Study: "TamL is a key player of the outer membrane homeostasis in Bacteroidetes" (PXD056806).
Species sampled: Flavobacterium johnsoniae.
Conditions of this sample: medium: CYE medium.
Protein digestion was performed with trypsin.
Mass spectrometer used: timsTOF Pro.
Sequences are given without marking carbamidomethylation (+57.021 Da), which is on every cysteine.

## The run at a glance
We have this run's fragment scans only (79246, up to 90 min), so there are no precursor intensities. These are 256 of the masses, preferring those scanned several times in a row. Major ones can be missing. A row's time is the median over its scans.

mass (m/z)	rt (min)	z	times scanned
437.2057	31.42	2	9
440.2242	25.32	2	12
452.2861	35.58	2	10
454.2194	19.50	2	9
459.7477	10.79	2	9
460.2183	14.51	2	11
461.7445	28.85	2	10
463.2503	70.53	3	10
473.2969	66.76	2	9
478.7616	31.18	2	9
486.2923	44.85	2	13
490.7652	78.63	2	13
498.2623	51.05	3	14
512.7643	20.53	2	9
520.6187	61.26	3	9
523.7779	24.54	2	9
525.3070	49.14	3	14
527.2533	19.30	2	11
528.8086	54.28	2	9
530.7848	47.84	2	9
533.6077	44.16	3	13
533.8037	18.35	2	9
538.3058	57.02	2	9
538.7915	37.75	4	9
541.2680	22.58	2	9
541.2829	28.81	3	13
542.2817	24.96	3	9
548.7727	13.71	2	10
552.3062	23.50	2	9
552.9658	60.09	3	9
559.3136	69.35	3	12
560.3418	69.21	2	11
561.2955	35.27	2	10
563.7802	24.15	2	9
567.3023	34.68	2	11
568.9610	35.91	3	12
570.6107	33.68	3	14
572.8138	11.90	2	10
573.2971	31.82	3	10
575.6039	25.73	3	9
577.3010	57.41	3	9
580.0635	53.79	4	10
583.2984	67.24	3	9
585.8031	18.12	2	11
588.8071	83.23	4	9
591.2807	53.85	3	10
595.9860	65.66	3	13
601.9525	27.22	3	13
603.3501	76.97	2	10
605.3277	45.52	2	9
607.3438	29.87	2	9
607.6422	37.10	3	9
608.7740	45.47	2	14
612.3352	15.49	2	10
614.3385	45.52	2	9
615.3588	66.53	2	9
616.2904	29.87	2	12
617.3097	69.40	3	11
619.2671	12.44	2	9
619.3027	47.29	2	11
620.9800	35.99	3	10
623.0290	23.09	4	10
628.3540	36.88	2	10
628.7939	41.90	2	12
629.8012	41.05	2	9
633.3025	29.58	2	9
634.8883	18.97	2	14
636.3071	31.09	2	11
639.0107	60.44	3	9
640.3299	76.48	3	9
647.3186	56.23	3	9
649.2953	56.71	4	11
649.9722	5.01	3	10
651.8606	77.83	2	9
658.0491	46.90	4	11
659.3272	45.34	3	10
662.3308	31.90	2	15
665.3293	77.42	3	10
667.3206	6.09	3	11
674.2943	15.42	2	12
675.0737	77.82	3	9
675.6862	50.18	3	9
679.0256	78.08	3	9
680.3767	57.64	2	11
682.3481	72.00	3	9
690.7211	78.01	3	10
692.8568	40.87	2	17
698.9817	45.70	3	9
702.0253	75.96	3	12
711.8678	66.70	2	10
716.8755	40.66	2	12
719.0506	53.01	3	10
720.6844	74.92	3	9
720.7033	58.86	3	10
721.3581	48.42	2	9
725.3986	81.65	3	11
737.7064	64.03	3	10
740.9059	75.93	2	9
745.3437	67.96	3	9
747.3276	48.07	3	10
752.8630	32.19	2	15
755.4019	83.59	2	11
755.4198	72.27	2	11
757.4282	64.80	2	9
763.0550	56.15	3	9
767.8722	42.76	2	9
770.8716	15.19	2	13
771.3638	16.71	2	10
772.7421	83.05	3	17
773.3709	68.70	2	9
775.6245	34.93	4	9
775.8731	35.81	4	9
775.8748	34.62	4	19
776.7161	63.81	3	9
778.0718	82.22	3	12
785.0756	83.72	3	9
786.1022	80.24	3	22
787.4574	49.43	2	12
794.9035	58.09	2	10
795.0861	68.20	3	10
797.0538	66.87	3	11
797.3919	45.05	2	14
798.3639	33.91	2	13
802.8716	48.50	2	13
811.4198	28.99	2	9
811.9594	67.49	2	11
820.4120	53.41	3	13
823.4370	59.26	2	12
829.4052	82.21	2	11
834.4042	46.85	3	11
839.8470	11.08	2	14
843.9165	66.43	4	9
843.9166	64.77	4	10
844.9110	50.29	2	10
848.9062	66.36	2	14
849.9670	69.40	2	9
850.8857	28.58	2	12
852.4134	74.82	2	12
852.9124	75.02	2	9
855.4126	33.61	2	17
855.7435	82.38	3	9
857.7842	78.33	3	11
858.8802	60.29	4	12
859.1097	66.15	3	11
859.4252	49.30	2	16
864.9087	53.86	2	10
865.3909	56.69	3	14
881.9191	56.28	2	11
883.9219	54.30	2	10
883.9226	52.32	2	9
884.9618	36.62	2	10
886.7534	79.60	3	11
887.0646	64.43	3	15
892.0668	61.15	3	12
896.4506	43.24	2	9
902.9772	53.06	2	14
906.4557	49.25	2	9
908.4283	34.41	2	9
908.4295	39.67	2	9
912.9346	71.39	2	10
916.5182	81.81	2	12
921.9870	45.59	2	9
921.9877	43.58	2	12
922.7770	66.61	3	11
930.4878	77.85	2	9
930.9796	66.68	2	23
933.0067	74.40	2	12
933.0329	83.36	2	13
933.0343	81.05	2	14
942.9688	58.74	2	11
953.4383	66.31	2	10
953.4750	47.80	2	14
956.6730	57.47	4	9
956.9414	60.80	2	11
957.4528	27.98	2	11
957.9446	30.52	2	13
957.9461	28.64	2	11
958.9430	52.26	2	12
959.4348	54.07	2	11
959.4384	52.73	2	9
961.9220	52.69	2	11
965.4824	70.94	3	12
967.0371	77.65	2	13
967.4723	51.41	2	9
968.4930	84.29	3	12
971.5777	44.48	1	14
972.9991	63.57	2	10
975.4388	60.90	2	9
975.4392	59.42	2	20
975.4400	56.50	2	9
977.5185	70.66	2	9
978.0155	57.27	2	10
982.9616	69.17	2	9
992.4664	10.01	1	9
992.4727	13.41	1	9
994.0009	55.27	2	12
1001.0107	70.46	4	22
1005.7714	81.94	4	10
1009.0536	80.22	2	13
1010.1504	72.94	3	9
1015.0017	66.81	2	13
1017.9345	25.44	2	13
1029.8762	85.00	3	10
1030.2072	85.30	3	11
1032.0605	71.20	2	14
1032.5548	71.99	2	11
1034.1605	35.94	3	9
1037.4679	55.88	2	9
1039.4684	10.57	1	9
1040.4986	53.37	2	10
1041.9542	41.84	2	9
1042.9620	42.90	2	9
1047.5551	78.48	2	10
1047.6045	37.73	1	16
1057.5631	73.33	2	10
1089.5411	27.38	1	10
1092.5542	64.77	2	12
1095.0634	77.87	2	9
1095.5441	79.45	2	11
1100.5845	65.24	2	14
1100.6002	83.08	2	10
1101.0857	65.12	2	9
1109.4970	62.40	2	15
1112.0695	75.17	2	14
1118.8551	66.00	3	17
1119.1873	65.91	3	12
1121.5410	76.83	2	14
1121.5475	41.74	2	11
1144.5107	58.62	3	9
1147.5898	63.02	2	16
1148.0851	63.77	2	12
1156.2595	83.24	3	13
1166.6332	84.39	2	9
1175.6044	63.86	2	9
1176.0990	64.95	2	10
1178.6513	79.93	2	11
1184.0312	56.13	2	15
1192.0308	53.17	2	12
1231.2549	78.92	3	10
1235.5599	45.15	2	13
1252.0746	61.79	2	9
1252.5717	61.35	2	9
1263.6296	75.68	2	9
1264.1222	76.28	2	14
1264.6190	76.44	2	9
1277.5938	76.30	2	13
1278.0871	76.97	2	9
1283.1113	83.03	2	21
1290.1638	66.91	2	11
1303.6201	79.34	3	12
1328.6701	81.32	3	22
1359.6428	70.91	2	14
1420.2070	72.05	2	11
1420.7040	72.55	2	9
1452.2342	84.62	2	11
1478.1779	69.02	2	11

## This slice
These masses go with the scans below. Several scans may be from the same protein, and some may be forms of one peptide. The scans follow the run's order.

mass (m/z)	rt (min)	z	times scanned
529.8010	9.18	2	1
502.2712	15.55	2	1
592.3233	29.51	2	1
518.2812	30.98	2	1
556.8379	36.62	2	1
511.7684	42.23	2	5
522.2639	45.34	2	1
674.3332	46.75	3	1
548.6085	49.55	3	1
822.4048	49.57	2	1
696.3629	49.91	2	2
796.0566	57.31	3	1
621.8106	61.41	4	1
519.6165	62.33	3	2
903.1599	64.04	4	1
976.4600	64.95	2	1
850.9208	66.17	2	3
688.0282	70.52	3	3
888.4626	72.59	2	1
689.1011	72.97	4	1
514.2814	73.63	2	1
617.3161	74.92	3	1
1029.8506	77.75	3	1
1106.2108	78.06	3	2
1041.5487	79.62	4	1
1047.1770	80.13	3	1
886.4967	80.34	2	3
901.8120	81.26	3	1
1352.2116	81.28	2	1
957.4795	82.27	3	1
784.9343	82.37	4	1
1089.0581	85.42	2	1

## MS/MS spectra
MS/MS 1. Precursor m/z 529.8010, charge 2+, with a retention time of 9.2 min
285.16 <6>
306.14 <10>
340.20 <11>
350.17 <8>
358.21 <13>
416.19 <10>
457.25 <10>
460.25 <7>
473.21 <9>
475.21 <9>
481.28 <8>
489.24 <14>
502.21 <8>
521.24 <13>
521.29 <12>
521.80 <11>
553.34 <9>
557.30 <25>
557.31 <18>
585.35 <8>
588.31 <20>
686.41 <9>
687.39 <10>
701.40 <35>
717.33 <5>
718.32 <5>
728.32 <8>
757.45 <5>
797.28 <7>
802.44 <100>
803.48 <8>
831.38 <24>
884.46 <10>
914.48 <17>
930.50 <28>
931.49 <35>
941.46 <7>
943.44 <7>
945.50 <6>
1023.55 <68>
Likeliest peptide: KQTLVNAER, 99%
Source protein: DNA mismatch repair protein MutS (mutS, A5FJ63)
Fragment assignments: 285.16 (int. VNA) | 340.20 (b3-H2O) | 358.21 (b3) | 489.24 (y4) | 521.29 (p-NH3^2) | 553.34 (b5-NH3) | 588.31 (y5) | 701.40 (y6) | 802.44 (y7) | 930.50 (y8)

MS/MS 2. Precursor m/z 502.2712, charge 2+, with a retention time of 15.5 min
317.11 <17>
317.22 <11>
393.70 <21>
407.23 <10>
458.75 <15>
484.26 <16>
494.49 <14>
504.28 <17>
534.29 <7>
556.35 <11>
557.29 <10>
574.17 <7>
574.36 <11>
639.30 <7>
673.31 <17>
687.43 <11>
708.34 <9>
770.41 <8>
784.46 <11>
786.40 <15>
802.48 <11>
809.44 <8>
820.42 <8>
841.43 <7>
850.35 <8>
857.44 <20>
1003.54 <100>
Likeliest peptide: SNDIKDLAK, 90%
Source protein: ADP-ribosylglycohydrolase (SAMN05444388_10968, A0A1M5RZ48)
Fragment assignments: 317.11 (b3) | 393.70 (b7^2) | 458.75 (y8^2) | 556.35 (y5-H2O) | 574.36 (y5) | 673.31 (b6) | 687.43 (y6) | 784.46 (y7-H2O) | 786.40 (b7) | 802.48 (y7) | 857.44 (b8) | 1003.54 (p)

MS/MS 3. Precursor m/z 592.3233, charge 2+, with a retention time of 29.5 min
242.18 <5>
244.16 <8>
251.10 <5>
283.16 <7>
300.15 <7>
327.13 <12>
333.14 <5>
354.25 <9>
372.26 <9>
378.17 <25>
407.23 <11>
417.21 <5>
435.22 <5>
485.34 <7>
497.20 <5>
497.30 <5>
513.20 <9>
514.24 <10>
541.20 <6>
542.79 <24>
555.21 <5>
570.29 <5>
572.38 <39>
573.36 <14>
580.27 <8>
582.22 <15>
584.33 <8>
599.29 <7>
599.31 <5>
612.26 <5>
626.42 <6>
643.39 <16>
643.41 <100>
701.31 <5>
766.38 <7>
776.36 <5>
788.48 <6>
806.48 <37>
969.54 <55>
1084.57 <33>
Likeliest peptide: VDYYASIKPK, 99%
Source protein: peptidylprolyl isomerase (ppiA, Q8KRN3)
Fragment assignments: 327.13 (int. YY) | 354.25 (y3-H2O) | 372.26 (y3) | 378.17 (b3) | 435.22 (int. YASI) | 485.34 (y4) | 513.20 (int. DYYA) | 542.79 (y9^2) | 572.38 (y5) | 612.26 (b5) | 643.41 (y6) | 806.48 (y7) | 969.54 (y8) | 1084.57 (y9)

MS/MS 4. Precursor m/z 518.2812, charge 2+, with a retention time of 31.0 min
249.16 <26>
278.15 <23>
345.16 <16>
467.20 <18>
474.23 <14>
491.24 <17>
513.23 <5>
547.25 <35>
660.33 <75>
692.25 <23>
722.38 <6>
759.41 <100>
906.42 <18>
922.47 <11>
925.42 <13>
Likeliest peptide: IYVIGGNGSR, 90%
Source protein: Kelch repeat-containing protein (Fjoh_1953, A5FII9)
Fragment assignments: 249.16 (a2) | 547.25 (y6) | 660.33 (y7) | 759.41 (y8) | 922.47 (y9)

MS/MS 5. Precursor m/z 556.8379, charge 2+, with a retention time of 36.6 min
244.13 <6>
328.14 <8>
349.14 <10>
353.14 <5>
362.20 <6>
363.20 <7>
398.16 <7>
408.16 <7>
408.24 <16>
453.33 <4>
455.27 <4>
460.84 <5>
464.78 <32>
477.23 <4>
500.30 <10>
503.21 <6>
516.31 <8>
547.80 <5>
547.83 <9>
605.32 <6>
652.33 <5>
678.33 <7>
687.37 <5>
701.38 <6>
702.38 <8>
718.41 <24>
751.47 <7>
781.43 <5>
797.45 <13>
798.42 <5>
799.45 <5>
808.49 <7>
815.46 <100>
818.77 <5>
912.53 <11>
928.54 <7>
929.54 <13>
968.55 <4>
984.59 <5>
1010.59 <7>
Likeliest peptide: LALPLKDTNK, 99%
Source protein: DNA mismatch repair protein MutS (mutS, A5FJ63)
Fragment assignments: 244.13 (y2-NH3) | 362.20 (y3) | 408.24 (y7^2) | 464.78 (y8^2) | 477.23 (y4) | 500.30 (y9^2) | 547.83 (p-H2O^2) | 605.32 (y5) | 701.38 (y6-NH3) | 718.41 (y6) | 751.47 (b7) | 797.45 (y7-H2O) | 798.42 (y7-NH3) | 815.46 (y7) | 928.54 (y8)

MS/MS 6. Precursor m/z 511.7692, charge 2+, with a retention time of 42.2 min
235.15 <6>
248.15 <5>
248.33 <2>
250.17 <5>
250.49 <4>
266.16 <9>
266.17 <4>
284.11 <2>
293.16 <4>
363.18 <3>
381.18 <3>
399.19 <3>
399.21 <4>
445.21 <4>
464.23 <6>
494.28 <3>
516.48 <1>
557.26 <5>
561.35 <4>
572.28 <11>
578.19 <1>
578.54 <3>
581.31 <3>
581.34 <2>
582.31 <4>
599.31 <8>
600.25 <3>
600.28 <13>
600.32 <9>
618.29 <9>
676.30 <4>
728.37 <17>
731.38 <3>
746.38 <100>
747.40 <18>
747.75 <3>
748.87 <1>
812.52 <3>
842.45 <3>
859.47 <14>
Likeliest peptide: YIFSIDHK, 98%
Source protein: Cytochrome c oxidase subunit I (BKM63_09205, A0A1J7CNE1)
Fragment assignments: 266.16 (y2-H2O) | 381.18 (y3-H2O) | 399.19 (y3) | 494.28 (y4-H2O) | 581.31 (y5-H2O) | 599.31 (y5) | 728.37 (y6-H2O) | 746.38 (y6) | 842.45 (y7-NH3) | 859.47 (y7)

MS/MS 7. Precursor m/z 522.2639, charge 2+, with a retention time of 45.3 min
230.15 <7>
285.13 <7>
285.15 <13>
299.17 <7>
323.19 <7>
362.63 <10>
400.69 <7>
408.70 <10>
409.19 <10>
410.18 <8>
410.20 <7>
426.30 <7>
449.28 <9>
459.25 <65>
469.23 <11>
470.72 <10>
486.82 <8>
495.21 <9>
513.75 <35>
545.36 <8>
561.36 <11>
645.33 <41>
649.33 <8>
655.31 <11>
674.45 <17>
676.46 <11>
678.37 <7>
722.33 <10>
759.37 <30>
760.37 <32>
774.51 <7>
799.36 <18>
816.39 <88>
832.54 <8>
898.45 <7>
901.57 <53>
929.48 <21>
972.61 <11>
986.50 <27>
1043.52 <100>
Likeliest peptide: GGLGNWHFR, 99%
Source protein: GTPase Obg (obg, A5FMX0)
Fragment assignments: 408.70 (y6^2) | 459.25 (y3) | 495.21 (int. GNWH) | 513.75 (p-NH3^2) | 645.33 (y4) | 722.33 (b7) | 759.37 (y5) | 799.36 (y6-NH3) | 816.39 (y6) | 929.48 (y7) | 986.50 (y8) | 1043.52 (p)

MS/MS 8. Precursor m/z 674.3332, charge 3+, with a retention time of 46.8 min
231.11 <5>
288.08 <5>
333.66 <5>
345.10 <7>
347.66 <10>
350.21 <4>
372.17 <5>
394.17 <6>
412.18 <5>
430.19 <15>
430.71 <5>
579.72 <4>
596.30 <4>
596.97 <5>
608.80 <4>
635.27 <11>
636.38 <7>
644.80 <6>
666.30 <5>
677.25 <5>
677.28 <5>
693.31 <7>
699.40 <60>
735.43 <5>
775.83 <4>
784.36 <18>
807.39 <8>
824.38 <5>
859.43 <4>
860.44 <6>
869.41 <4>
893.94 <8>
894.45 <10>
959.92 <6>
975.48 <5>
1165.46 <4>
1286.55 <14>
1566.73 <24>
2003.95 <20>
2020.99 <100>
Likeliest peptide: AYHNAHLYDNSVYVLGGK, 90%
Source protein: Kelch repeat-containing protein (Fjoh_1953, A5FII9)
Fragment assignments: 347.66 (b6^2) | 372.17 (b3) | 596.30 (y16^3) | 635.27 (b11-NH3^2) | 636.38 (y6) | 677.28 (b6-NH3) | 693.31 (b12^2) | 735.43 (y7) | 807.39 (b7) | 824.38 (b14^2) | 893.94 (y16^2) | 894.45 (y16^2+i) | 975.48 (y17^2) | 1286.55 (b11) | 2020.99 (p)

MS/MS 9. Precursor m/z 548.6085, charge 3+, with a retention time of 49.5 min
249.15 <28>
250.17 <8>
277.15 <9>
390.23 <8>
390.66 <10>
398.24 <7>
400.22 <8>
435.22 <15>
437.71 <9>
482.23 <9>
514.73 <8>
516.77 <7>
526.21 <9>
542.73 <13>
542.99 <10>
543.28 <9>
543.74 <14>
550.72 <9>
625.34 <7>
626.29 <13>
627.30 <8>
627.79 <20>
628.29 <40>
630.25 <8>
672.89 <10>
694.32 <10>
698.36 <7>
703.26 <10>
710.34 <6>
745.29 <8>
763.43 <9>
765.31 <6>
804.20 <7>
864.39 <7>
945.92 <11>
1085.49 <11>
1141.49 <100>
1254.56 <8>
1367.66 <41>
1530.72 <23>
Likeliest peptide: LYIIGGYTHNDYSK, 99%
Source protein: Kelch repeat-containing protein (Fjoh_1953, A5FII9)
Fragment assignments: 249.15 (a2) | 277.15 (b2) | 390.23 (b3) | 542.73 (y9^2) | 626.29 (y5) | 627.79 (y11^2) | 864.39 (y7) | 1141.49 (y10) | 1254.56 (y11) | 1367.66 (y12) | 1530.72 (y13)

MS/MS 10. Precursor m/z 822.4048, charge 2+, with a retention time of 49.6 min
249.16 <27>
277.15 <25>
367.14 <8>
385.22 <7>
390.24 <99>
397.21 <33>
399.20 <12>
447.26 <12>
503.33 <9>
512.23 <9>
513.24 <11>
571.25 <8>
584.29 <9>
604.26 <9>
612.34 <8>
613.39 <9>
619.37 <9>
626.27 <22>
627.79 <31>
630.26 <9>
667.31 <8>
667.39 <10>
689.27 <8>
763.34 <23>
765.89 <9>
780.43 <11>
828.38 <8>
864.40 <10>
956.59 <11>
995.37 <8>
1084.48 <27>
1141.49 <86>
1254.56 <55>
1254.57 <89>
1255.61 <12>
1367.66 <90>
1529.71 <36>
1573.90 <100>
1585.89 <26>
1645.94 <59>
Same neutral mass as scan 9, in a different charge state and at about the same time. The peaks in common include that scan's b2, b3, y5, y7, y10, y11, y11^2 and y12.
Likeliest peptide: LYIIGGYTHNDYSK, 99%
Source protein: Kelch repeat-containing protein (Fjoh_1953, A5FII9)
Fragment assignments: 249.16 (a2) | 277.15 (b2) | 367.14 (int. HND) | 390.24 (b3) | 397.21 (y3) | 447.26 (int. YIIG) | 503.33 (b4) | 512.23 (y4) | 571.25 (y10^2) | 626.27 (y5) | 627.79 (y11^2) | 763.34 (y6) | 780.43 (b7) | 864.40 (y7) | 1084.48 (y9) | 1141.49 (y10) | 1254.57 (y11) | 1367.66 (y12)

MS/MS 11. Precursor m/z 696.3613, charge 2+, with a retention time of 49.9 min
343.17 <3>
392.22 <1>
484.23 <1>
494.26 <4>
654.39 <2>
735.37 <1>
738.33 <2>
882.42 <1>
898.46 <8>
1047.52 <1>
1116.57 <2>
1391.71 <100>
Likeliest peptide: RADVLVEDFAEK, 90%
Source protein: Glycine--tRNA ligase (glyQS, A0A1M5RV21)
Fragment assignments: 343.17 (b3) | 392.22 (b7^2) | 494.26 (y4) | 654.39 (b6) | 738.33 (y6) | 898.46 (b8) | 1116.57 (b10) | 1391.71 (p)

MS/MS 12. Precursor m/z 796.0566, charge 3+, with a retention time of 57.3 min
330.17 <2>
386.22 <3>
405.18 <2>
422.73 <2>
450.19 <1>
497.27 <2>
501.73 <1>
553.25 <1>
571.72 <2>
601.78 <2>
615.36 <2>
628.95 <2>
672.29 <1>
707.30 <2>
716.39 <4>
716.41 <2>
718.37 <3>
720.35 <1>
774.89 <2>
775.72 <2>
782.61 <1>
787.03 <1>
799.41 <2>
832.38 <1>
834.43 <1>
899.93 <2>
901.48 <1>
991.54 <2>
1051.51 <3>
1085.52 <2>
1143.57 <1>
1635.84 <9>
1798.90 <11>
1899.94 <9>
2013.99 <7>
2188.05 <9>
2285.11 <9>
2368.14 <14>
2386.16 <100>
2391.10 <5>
Likeliest peptide: TPSSNTYSISIDEFQTTKPNR, 99%
Source protein: Kelch repeat-containing protein (Fjoh_1953, A5FII9)
Fragment assignments: 386.22 (y3) | 405.18 (int. EFQ) | 422.73 (y7^2) | 615.36 (y5) | 716.41 (y6) | 718.37 (y12^2) | 991.54 (y8) | 1085.52 (y19-H2O^2) | 1635.84 (y14) | 1798.90 (y15) | 1899.94 (y16) | 2013.99 (y17) | 2188.05 (y19) | 2285.11 (y20) | 2386.16 (p)

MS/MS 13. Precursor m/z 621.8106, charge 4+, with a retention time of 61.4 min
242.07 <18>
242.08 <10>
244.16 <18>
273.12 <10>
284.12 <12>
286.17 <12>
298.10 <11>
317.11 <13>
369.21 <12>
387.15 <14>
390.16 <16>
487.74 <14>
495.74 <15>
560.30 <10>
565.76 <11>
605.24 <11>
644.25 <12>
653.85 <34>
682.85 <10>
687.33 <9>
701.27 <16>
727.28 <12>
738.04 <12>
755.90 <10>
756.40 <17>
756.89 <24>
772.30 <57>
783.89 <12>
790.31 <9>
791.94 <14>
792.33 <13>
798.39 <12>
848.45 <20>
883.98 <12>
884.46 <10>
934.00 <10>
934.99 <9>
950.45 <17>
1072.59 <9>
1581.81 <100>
Likeliest peptide: GAGSDTETALAGFPHHSINTYLPK, 90%
Source protein: DNA mismatch repair protein MutS (mutS, A5FJ63)
Fragment assignments: 244.16 (y2) | 273.12 (b4) | 653.85 (y11^2) | 701.27 (b8-H2O) | 738.04 (y20^3) | 755.90 (y13^2) | 756.40 (y13^2+i) | 756.89 (y13^2+2i) | 772.30 (b9-H2O) | 790.31 (b9) | 934.00 (y17^2) | 1072.59 (y9) | 1581.81 (y14)

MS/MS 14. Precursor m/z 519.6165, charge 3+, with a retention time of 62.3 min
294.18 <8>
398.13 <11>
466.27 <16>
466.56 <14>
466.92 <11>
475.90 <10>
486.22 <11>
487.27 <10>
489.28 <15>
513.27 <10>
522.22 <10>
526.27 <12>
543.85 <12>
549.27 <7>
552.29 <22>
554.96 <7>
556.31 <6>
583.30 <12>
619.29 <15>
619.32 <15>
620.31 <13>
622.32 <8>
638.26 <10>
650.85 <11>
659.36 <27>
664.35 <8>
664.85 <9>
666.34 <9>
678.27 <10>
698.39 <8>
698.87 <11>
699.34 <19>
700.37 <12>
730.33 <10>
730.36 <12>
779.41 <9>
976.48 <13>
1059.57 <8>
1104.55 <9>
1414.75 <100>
Likeliest peptide: AAPTLKDLQDELSR, 90%
Source protein: Kelch repeat-containing protein (Fjoh_1953, A5FII9)
Fragment assignments: 486.22 (int. LQDE) | 552.29 (y9^2) | 583.30 (b11-NH3^2) | 619.29 (y5) | 650.85 (y11-NH3^2) | 659.36 (y11^2) | 698.87 (y12-H2O^2) | 730.33 (y6-NH3) | 1414.75 (y12)

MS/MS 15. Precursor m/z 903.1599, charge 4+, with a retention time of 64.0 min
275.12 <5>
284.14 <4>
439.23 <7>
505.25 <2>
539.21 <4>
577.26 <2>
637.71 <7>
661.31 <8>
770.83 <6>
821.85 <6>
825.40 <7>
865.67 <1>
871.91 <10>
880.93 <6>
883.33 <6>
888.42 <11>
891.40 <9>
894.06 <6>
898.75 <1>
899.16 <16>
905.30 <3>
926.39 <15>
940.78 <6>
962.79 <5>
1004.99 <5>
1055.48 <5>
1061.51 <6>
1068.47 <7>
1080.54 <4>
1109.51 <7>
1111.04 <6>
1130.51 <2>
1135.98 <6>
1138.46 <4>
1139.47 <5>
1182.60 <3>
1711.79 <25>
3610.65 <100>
Likeliest peptide: WPYDYSNPNHDVDFVPQN[+0.9840]VPM[+15.9949]KEGEEVLHH, 35% or WPYDYSNPNHDVDFVPQ[+0.9840]NVPM[+15.9949]KEGEEVLHH, 20% or WPYDYSNPNHDVDFVPQNVPM[+15.9949]KEGEEVLHH picked at isotope +1, 5% or another sequence or form, 40%
Source protein: Cytochrome c oxidase subunit I (BKM63_09205, A0A1J7CNE1), if the peptide is right
Fragment assignments for the leading candidate: 284.14 (b2) | 661.31 (y11^2) | 871.91 (y15-H2O^2) | 880.93 (y15^2) | 926.39 (b7) | 1061.51 (y18^2) | 1109.51 (y28^3) | 1111.04 (y19^2) | 1135.98 (b19-H2O^2)

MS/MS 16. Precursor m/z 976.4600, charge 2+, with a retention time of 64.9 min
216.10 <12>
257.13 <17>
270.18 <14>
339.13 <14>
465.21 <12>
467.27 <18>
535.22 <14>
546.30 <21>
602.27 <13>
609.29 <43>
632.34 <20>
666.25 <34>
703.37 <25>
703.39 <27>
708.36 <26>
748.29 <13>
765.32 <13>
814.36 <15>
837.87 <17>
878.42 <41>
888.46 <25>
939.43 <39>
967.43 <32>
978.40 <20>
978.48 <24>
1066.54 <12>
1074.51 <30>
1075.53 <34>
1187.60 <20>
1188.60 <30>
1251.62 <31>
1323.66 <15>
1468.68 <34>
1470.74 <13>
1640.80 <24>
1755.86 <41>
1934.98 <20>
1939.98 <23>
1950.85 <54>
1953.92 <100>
Likeliest peptide: unidentified

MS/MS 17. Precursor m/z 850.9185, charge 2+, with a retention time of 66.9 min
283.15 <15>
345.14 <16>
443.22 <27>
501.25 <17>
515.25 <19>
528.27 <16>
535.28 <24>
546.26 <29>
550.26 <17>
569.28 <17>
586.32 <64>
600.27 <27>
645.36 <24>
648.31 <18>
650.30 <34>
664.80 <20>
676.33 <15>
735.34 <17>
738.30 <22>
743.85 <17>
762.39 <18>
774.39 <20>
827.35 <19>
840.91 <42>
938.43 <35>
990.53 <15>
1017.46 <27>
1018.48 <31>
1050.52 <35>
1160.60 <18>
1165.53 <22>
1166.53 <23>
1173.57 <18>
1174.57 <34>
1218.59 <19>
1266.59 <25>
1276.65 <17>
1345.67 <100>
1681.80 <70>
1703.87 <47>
Likeliest peptide: GNAIATGVNEELDELR, 90%
Source protein: DNA mismatch repair protein MutS (mutS, A5FJ63)
Fragment assignments: 515.25 (y4-NH3) | 528.27 (b6) | 550.26 (y9-NH3^2) | 645.36 (y5) | 774.39 (y6) | 1173.57 (y10) | 1266.59 (b13-H2O) | 1345.67 (y12)

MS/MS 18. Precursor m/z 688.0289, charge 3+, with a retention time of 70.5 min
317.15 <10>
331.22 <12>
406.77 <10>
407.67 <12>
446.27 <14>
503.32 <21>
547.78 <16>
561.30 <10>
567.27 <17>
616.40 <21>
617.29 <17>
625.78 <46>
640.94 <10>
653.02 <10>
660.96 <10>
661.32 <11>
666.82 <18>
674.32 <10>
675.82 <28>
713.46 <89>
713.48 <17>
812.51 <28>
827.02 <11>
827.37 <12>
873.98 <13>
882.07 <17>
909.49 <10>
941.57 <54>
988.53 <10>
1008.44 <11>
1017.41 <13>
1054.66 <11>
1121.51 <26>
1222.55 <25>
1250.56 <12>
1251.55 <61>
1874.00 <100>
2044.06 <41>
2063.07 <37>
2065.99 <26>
Likeliest peptide: STGADGEDKFIEVPLGTVVK, 90%
Source protein: GTPase Obg (obg, A5FMX0)
Fragment assignments: 317.15 (b4) | 406.77 (y8^2) | 503.32 (y5) | 616.40 (y6) | 625.78 (b12^2) | 713.46 (y7) | 812.51 (y8) | 941.57 (y9) | 1008.44 (b10) | 1054.66 (y10) | 1121.51 (b11) | 1222.55 (a12) | 1250.56 (b12) | 1874.00 (y18)

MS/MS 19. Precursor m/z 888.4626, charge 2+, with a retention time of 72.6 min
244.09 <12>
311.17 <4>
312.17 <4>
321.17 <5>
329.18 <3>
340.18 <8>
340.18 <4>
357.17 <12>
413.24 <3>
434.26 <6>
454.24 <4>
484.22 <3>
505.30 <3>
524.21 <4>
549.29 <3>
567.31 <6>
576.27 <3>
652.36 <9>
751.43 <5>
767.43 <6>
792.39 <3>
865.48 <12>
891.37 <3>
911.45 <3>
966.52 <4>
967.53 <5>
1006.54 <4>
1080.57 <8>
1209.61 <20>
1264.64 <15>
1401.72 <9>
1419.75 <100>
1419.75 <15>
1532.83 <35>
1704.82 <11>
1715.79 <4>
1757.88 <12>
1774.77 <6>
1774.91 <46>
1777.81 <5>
Likeliest peptide: ENLPIENTNVFALSSK, 99%
Source protein: Kelch repeat-containing protein (Fjoh_1953, A5FII9)
Fragment assignments: 244.09 (b2) | 321.17 (y3) | 329.18 (a3) | 340.18 (int. PIE) | 357.17 (b3) | 434.26 (y4) | 454.24 (b4) | 505.30 (y5) | 567.31 (b5) | 652.36 (y6) | 751.43 (y7) | 792.39 (b7-H2O) | 865.48 (y8) | 911.45 (b8) | 966.52 (y9) | 967.53 (y9+i) | 1080.57 (y10) | 1209.61 (y11) | 1401.72 (y13-H2O) | 1419.75 (y13) | 1532.83 (y14)

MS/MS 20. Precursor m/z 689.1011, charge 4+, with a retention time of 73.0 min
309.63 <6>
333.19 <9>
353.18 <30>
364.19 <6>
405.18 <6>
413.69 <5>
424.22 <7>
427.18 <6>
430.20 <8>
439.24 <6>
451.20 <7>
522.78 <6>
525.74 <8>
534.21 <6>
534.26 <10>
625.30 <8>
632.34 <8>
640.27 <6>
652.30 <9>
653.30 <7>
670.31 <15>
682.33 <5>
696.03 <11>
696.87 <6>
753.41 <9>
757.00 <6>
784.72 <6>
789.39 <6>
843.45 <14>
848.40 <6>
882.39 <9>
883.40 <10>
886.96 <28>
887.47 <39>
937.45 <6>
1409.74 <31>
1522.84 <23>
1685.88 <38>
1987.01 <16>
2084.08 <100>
Likeliest peptide: ELQANNPDVSYLFLSADKTADKWK, 90%
Source protein: Alkyl hydroperoxide reductase/ Thiol specific antioxidant/ Mal allergen (Fjoh_3503, A5FE43)
Fragment assignments: 333.19 (y2) | 353.18 (b3-H2O) | 424.22 (b4-H2O) | 522.78 (y9-H2O^2) | 652.30 (b6-H2O) | 670.31 (b6) | 753.41 (y13-NH3^2) | 843.45 (y14^2) | 882.39 (b8) | 883.40 (b8+i) | 886.96 (y15^2) | 887.47 (y15^2+i) | 1409.74 (y12) | 1522.84 (y13) | 1685.88 (y14) | 1987.01 (y17) | 2084.08 (y18)

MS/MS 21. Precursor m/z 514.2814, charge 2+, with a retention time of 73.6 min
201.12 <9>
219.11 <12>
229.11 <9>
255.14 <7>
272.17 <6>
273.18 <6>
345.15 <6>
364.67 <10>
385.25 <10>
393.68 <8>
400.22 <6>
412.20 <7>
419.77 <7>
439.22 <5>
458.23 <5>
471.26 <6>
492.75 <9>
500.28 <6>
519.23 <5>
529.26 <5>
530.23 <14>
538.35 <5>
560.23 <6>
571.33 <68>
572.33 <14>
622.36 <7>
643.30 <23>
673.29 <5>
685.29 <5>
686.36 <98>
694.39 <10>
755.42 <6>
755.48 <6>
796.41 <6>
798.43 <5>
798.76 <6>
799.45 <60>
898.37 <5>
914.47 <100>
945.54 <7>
Likeliest peptide: IDLDWIPR, 99%
Source protein: Alkyl hydroperoxide reductase/ Thiol specific antioxidant/ Mal allergen (Fjoh_3503, A5FE43)
Fragment assignments: 201.12 (a2) | 229.11 (b2) | 255.14 (y2-NH3) | 272.17 (y2) | 385.25 (y3) | 400.22 (y6^2) | 439.22 (b4-H2O) | 571.33 (y4) | 643.30 (b5) | 686.36 (y5) | 799.45 (y6) | 914.47 (y7)

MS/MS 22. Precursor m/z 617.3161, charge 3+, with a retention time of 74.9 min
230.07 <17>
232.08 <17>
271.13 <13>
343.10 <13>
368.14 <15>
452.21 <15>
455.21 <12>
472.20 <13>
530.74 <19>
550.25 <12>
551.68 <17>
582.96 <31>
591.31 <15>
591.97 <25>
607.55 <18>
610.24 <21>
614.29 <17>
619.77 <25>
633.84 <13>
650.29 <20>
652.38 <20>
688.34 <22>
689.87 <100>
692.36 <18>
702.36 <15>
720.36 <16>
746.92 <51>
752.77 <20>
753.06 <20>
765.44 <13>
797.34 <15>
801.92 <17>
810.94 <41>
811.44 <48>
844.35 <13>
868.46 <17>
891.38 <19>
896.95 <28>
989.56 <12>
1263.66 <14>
Likeliest peptide: NDEILEFSHIGFTSLK, 90%
Source protein: Kelch repeat-containing protein (Fjoh_1953, A5FII9)
Fragment assignments: 230.07 (b2) | 472.20 (b4) | 652.38 (y6) | 689.87 (y12^2) | 765.44 (y7) | 801.92 (y14-H2O^2) | 810.94 (y14^2) | 811.44 (y14^2+i) | 868.46 (y15^2) | 989.56 (y9)

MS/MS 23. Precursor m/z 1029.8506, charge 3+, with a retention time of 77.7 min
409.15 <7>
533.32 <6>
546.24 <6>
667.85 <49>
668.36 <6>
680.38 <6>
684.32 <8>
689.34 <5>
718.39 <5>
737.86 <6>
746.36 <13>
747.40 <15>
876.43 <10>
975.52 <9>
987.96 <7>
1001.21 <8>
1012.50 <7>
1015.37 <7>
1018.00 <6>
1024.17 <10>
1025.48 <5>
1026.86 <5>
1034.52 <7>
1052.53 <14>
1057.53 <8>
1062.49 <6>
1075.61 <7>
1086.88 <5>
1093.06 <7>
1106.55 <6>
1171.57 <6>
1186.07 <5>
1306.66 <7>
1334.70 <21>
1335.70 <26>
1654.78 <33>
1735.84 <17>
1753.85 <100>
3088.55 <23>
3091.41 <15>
Likeliest peptide: KLQYFDPELNENYVPYVVETSVGLDR, 90%
Source protein: Glycine--tRNA ligase (glyQS, A0A1M5RV21)
Fragment assignments: 667.85 (y12^2) | 680.38 (b5) | 689.34 (b11^2) | 746.36 (b12^2) | 747.40 (y7) | 876.43 (y8) | 975.52 (y9) | 1024.17 (p-NH3^3) | 1106.55 (b18^2) | 1334.70 (y12) | 1335.70 (y12+i) | 1654.78 (b13) | 1735.84 (b14-H2O) | 1753.85 (b14)

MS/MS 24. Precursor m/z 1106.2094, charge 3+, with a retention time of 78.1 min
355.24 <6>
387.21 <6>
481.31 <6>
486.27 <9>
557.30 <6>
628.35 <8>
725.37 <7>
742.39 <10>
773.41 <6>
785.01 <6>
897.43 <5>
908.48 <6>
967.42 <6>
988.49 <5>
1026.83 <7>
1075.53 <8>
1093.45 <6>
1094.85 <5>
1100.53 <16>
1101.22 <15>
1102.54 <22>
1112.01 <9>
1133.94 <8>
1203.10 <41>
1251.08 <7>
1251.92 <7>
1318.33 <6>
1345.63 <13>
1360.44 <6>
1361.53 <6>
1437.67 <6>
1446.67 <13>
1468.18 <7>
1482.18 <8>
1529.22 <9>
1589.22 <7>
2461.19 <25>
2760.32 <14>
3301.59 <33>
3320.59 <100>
Likeliest peptide: AGILAMANNGPGTNSSQFFITHVDTPWLDNK, 60% or another sequence or form, 40%
Source protein: peptidylprolyl isomerase (ppiA, Q8KRN3), if the peptide is right
Fragment assignments: 355.24 (b4) | 387.21 (int. LAMA) | 557.30 (b6) | 628.35 (b7) | 725.37 (b8-NH3) | 742.39 (b8) | 988.49 (y8) | 1100.53 (p-NH3^3) | 1437.67 (y26-NH3^2) | 1529.22 (y28-H2O^2) | 2461.19 (y22) | 2760.32 (y25)

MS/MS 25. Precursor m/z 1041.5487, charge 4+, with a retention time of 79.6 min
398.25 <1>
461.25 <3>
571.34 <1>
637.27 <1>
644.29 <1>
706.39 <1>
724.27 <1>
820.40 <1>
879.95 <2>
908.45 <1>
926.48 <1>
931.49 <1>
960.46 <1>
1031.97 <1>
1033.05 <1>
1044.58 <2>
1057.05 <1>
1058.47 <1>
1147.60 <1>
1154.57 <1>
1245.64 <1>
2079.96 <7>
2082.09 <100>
Likeliest peptide: ELFSGLERPAIIYHDNIIYFFEDTILYTYHLKTK, 30% or another sequence or form, 70%
Source protein: Kelch repeat-containing protein (Fjoh_1953, A5FII9), if the peptide is right
Fragment assignments: 1033.05 (b18-NH3^2) | 2082.09 (b18)

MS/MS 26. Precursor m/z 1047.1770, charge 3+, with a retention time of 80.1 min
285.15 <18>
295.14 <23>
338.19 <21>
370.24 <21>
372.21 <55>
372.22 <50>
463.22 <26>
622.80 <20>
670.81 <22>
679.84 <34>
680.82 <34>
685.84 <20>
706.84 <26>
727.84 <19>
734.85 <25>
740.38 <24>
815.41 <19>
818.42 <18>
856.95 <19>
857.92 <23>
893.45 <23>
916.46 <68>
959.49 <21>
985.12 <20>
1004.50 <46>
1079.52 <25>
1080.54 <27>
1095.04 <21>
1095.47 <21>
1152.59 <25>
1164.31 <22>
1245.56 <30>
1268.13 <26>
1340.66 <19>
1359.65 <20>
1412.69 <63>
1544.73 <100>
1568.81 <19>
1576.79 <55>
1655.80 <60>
Likeliest peptide: AVNLGEDTDTTGAIAGGLAGIYYGIENMPQK, 60% or another sequence or form, 40%
Source protein: ADP-ribosylglycohydrolase (SAMN05444388_10968, A0A1M5RZ48), if the peptide is right
Fragment assignments: 372.22 (y3) | 463.22 (int. YGIE) | 818.42 (y15-H2O^2) | 916.46 (y8) | 1079.52 (y9) | 1245.56 (b13) | 1412.69 (y12)

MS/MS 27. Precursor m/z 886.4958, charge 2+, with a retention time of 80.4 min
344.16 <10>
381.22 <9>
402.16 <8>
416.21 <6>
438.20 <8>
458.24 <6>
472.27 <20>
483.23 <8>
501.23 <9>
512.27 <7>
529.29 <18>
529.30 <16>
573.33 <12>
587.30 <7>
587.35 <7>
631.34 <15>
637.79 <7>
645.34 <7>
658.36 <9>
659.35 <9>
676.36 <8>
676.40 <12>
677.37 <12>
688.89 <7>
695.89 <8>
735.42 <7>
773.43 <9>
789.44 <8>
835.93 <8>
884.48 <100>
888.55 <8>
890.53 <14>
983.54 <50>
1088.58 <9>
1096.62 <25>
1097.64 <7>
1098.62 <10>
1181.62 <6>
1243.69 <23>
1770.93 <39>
Likeliest peptide: NSTLLFLVPVDTPDIK, 99%
Source protein: GTPase Obg (obg, A5FMX0)
Fragment assignments: 416.21 (b4) | 472.27 (y4) | 512.27 (b5-NH3) | 529.30 (b5) | 573.33 (y5) | 658.36 (b6-H2O) | 676.36 (b6) | 735.42 (y13^2) | 789.44 (b7) | 884.48 (y8) | 983.54 (y9) | 1096.62 (y10) | 1243.69 (y11)

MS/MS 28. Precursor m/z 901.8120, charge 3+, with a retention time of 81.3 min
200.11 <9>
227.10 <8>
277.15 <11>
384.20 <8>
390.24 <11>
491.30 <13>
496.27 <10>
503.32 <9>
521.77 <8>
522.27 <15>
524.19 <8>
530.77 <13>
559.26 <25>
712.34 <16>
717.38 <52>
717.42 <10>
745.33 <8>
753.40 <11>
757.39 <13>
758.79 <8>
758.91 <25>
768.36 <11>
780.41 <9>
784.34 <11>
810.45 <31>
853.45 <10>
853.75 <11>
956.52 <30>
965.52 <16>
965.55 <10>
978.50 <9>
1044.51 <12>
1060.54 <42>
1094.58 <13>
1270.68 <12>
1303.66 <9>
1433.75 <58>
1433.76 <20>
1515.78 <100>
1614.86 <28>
Likeliest peptide: IYLIGGNNSQPLPEIETFDLITQK, 90%
Source protein: Kelch repeat-containing protein (Fjoh_1953, A5FII9)
Fragment assignments: 277.15 (b2) | 390.24 (b3) | 503.32 (b4) | 717.38 (y12^2) | 717.42 (y6) | 965.52 (y8) | 978.50 (y17-NH3^2) | 1060.54 (b10) | 1094.58 (y9) | 1270.68 (b12) | 1433.76 (y12)

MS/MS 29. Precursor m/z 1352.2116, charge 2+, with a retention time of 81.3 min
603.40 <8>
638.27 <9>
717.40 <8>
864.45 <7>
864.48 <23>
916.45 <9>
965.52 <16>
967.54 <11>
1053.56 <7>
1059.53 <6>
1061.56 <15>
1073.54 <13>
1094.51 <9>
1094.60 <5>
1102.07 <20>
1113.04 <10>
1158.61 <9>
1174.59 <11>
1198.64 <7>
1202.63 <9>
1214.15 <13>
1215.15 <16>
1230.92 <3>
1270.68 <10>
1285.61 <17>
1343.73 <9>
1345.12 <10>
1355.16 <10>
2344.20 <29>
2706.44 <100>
Same neutral mass as scan 28, at another charge and at about the same time. Recurring here: scan 28's b12, y6 and y8.
Likeliest peptide: IYLIGGNNSQPLPEIETFDLITQK, 60% or another sequence or form, 40%
Source protein: Kelch repeat-containing protein (Fjoh_1953, A5FII9), if the peptide is right
Fragment assignments: 717.40 (y6) | 864.48 (y7) | 965.52 (y8) | 1214.15 (y22^2) | 1270.68 (b12) | 1343.73 (p-NH3^2)

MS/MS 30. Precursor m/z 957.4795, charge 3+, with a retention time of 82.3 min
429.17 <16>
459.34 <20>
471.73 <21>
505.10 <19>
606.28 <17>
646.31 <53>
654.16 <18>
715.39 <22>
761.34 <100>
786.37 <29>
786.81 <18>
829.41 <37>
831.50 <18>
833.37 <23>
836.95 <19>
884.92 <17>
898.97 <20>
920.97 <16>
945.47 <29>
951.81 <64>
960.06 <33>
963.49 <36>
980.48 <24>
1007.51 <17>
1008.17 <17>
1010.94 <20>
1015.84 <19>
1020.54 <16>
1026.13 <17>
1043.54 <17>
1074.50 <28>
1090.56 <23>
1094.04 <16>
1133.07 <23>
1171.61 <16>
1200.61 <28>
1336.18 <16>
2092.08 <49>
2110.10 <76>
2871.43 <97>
Likeliest peptide: SLGNGDLEDVKALIEELEIADPETGSR, 60% or another sequence or form, 40%
Source protein: Glycine--tRNA ligase (glyQS, A0A1M5RV21), if the peptide is right
Fragment assignments: 646.31 (y6) | 761.34 (y7) | 786.37 (b8) | 898.97 (b17^2) | 945.47 (y9) | 951.81 (p-NH3^3) | 963.49 (b18^2) | 1074.50 (y10) | 2092.08 (b20-H2O) | 2110.10 (b20)

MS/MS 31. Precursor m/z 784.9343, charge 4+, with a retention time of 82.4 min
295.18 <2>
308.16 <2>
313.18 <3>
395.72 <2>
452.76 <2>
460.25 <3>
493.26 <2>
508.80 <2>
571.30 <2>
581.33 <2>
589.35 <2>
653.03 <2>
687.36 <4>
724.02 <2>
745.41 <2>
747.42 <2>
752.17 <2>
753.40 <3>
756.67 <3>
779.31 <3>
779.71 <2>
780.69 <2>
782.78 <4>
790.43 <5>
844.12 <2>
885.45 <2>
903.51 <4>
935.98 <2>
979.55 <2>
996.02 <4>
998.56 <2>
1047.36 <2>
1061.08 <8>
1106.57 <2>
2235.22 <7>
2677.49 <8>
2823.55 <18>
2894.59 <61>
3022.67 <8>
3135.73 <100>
Likeliest peptide: none found
Some peaks fit a peptide that may have been co-isolated: IQAFMANPKPLAIVHDPLYIISNDLLTK (4+, m/z 784.69): 460.25 (b4) | 589.35 (y5) | 790.43 (y7) | 903.51 (y8) | 2823.55 (y25) | 2894.59 (y26)

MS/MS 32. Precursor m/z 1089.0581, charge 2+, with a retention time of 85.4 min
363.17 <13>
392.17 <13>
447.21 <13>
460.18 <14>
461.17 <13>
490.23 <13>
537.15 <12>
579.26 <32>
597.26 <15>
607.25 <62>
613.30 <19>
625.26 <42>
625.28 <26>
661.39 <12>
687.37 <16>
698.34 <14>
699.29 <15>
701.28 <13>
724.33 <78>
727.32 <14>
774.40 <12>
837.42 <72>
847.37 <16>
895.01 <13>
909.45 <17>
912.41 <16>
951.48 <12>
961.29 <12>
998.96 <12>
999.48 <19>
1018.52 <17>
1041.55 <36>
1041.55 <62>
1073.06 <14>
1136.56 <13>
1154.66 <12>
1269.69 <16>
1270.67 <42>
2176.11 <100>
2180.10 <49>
Likeliest peptide: DFQSFVIADIPGIIEGAAEGK, 90%
Source protein: GTPase Obg (obg, A5FMX0)
Fragment assignments: 363.17 (a3) | 460.18 (b4-H2O) | 461.17 (b4-NH3) | 607.25 (b5-H2O) | 625.26 (b5) | 724.33 (b6) | 774.40 (y8) | 837.42 (b7) | 1041.55 (y11) | 1136.56 (b10) | 1154.66 (y12) | 1269.69 (y13)

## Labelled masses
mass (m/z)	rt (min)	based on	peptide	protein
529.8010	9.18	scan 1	KQTLVNAER	mutS
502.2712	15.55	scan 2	SNDIKDLAK	ADP-ribosylglycohydrolase (A0A1M5RZ48)
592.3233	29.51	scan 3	VDYYASIKPK	ppiA
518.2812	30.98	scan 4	IYVIGGNGSR	Kelch repeat-containing protein (A5FII9)
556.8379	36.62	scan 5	LALPLKDTNK	mutS
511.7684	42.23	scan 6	YIFSIDHK	Cytochrome c oxidase subunit I (A0A1J7CNE1)
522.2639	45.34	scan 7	GGLGNWHFR	obg
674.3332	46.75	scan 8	AYHNAHLYDNSVYVLGGK	Kelch repeat-containing protein (A5FII9)
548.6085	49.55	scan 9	LYIIGGYTHNDYSK	Kelch repeat-containing protein (A5FII9)
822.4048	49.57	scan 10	LYIIGGYTHNDYSK	Kelch repeat-containing protein (A5FII9)
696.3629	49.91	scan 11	RADVLVEDFAEK	glyQS
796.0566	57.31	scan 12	TPSSNTYSISIDEFQTTKPNR	Kelch repeat-containing protein (A5FII9)
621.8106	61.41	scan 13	GAGSDTETALAGFPHHSINTYLPK	mutS
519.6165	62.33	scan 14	AAPTLKDLQDELSR	Kelch repeat-containing protein (A5FII9)
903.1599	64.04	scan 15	WPYDYSNPNHDVDFVPQN[+0.9840]VPM[+15.9949]KEGEEVLHH (only a guess)	Cytochrome c oxidase subunit I (A0A1J7CNE1), if the peptide is right
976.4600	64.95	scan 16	unknown	-
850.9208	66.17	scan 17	GNAIATGVNEELDELR	mutS
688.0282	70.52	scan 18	STGADGEDKFIEVPLGTVVK	obg
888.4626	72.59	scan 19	ENLPIENTNVFALSSK	Kelch repeat-containing protein (A5FII9)
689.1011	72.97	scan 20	ELQANNPDVSYLFLSADKTADKWK	Alkyl hydroperoxide reductase/ Thiol specific antioxidant/ Mal allergen (A5FE43)
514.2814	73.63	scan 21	IDLDWIPR	Alkyl hydroperoxide reductase/ Thiol specific antioxidant/ Mal allergen (A5FE43)
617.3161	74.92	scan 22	NDEILEFSHIGFTSLK	Kelch repeat-containing protein (A5FII9)
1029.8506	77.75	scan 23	KLQYFDPELNENYVPYVVETSVGLDR	glyQS
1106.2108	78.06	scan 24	AGILAMANNGPGTNSSQFFITHVDTPWLDNK (uncertain)	ppiA, if the peptide is right
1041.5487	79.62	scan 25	ELFSGLERPAIIYHDNIIYFFEDTILYTYHLKTK (only a guess)	Kelch repeat-containing protein (A5FII9), if the peptide is right
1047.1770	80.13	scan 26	AVNLGEDTDTTGAIAGGLAGIYYGIENMPQK (uncertain)	ADP-ribosylglycohydrolase (A0A1M5RZ48), if the peptide is right
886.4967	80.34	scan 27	NSTLLFLVPVDTPDIK	obg
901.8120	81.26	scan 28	IYLIGGNNSQPLPEIETFDLITQK	Kelch repeat-containing protein (A5FII9)
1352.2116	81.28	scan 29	IYLIGGNNSQPLPEIETFDLITQK (uncertain)	Kelch repeat-containing protein (A5FII9), if the peptide is right
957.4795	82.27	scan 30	SLGNGDLEDVKALIEELEIADPETGSR (uncertain)	glyQS, if the peptide is right
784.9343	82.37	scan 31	unknown	-
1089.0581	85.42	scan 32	DFQSFVIADIPGIIEGAAEGK	obg

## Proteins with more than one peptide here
- Scans 1, 5, 13 and 17: 4 peptides of DNA mismatch repair protein MutS (mutS, A5FJ63). These scans cover residues 59-82, 311-320, 425-440 and 495-503 of its 868 residues.
- Scans 4, 8, 9, 10, 12, 14, 19, 22 and 28: 8 peptides of Kelch repeat-containing protein (Fjoh_1953, A5FII9). These scans cover residues 30-45, 66-81, 144-153, 166-179, 211-228, 327-350 and 412-446 of its 460 residues. Scans 25 and 29 may belong here too.
- Scans 7, 18, 27 and 32: 4 peptides of GTPase Obg (obg, A5FMX0). These scans cover residues 81-100, 126-134, 208-228 and 241-256 of its 333 residues.
- Scans 11 and 23: 2 peptides of Glycine--tRNA ligase (glyQS, A0A1M5RV21). These scans cover residues 101-112 and 354-379 of its 513 residues. Scan 30 may belong here too.
- Scans 20 and 21: 2 peptides of Alkyl hydroperoxide reductase/ Thiol specific antioxidant/ Mal allergen (Fjoh_3503, A5FE43). These scans cover residues 76-99 and 126-133 of its 164 residues.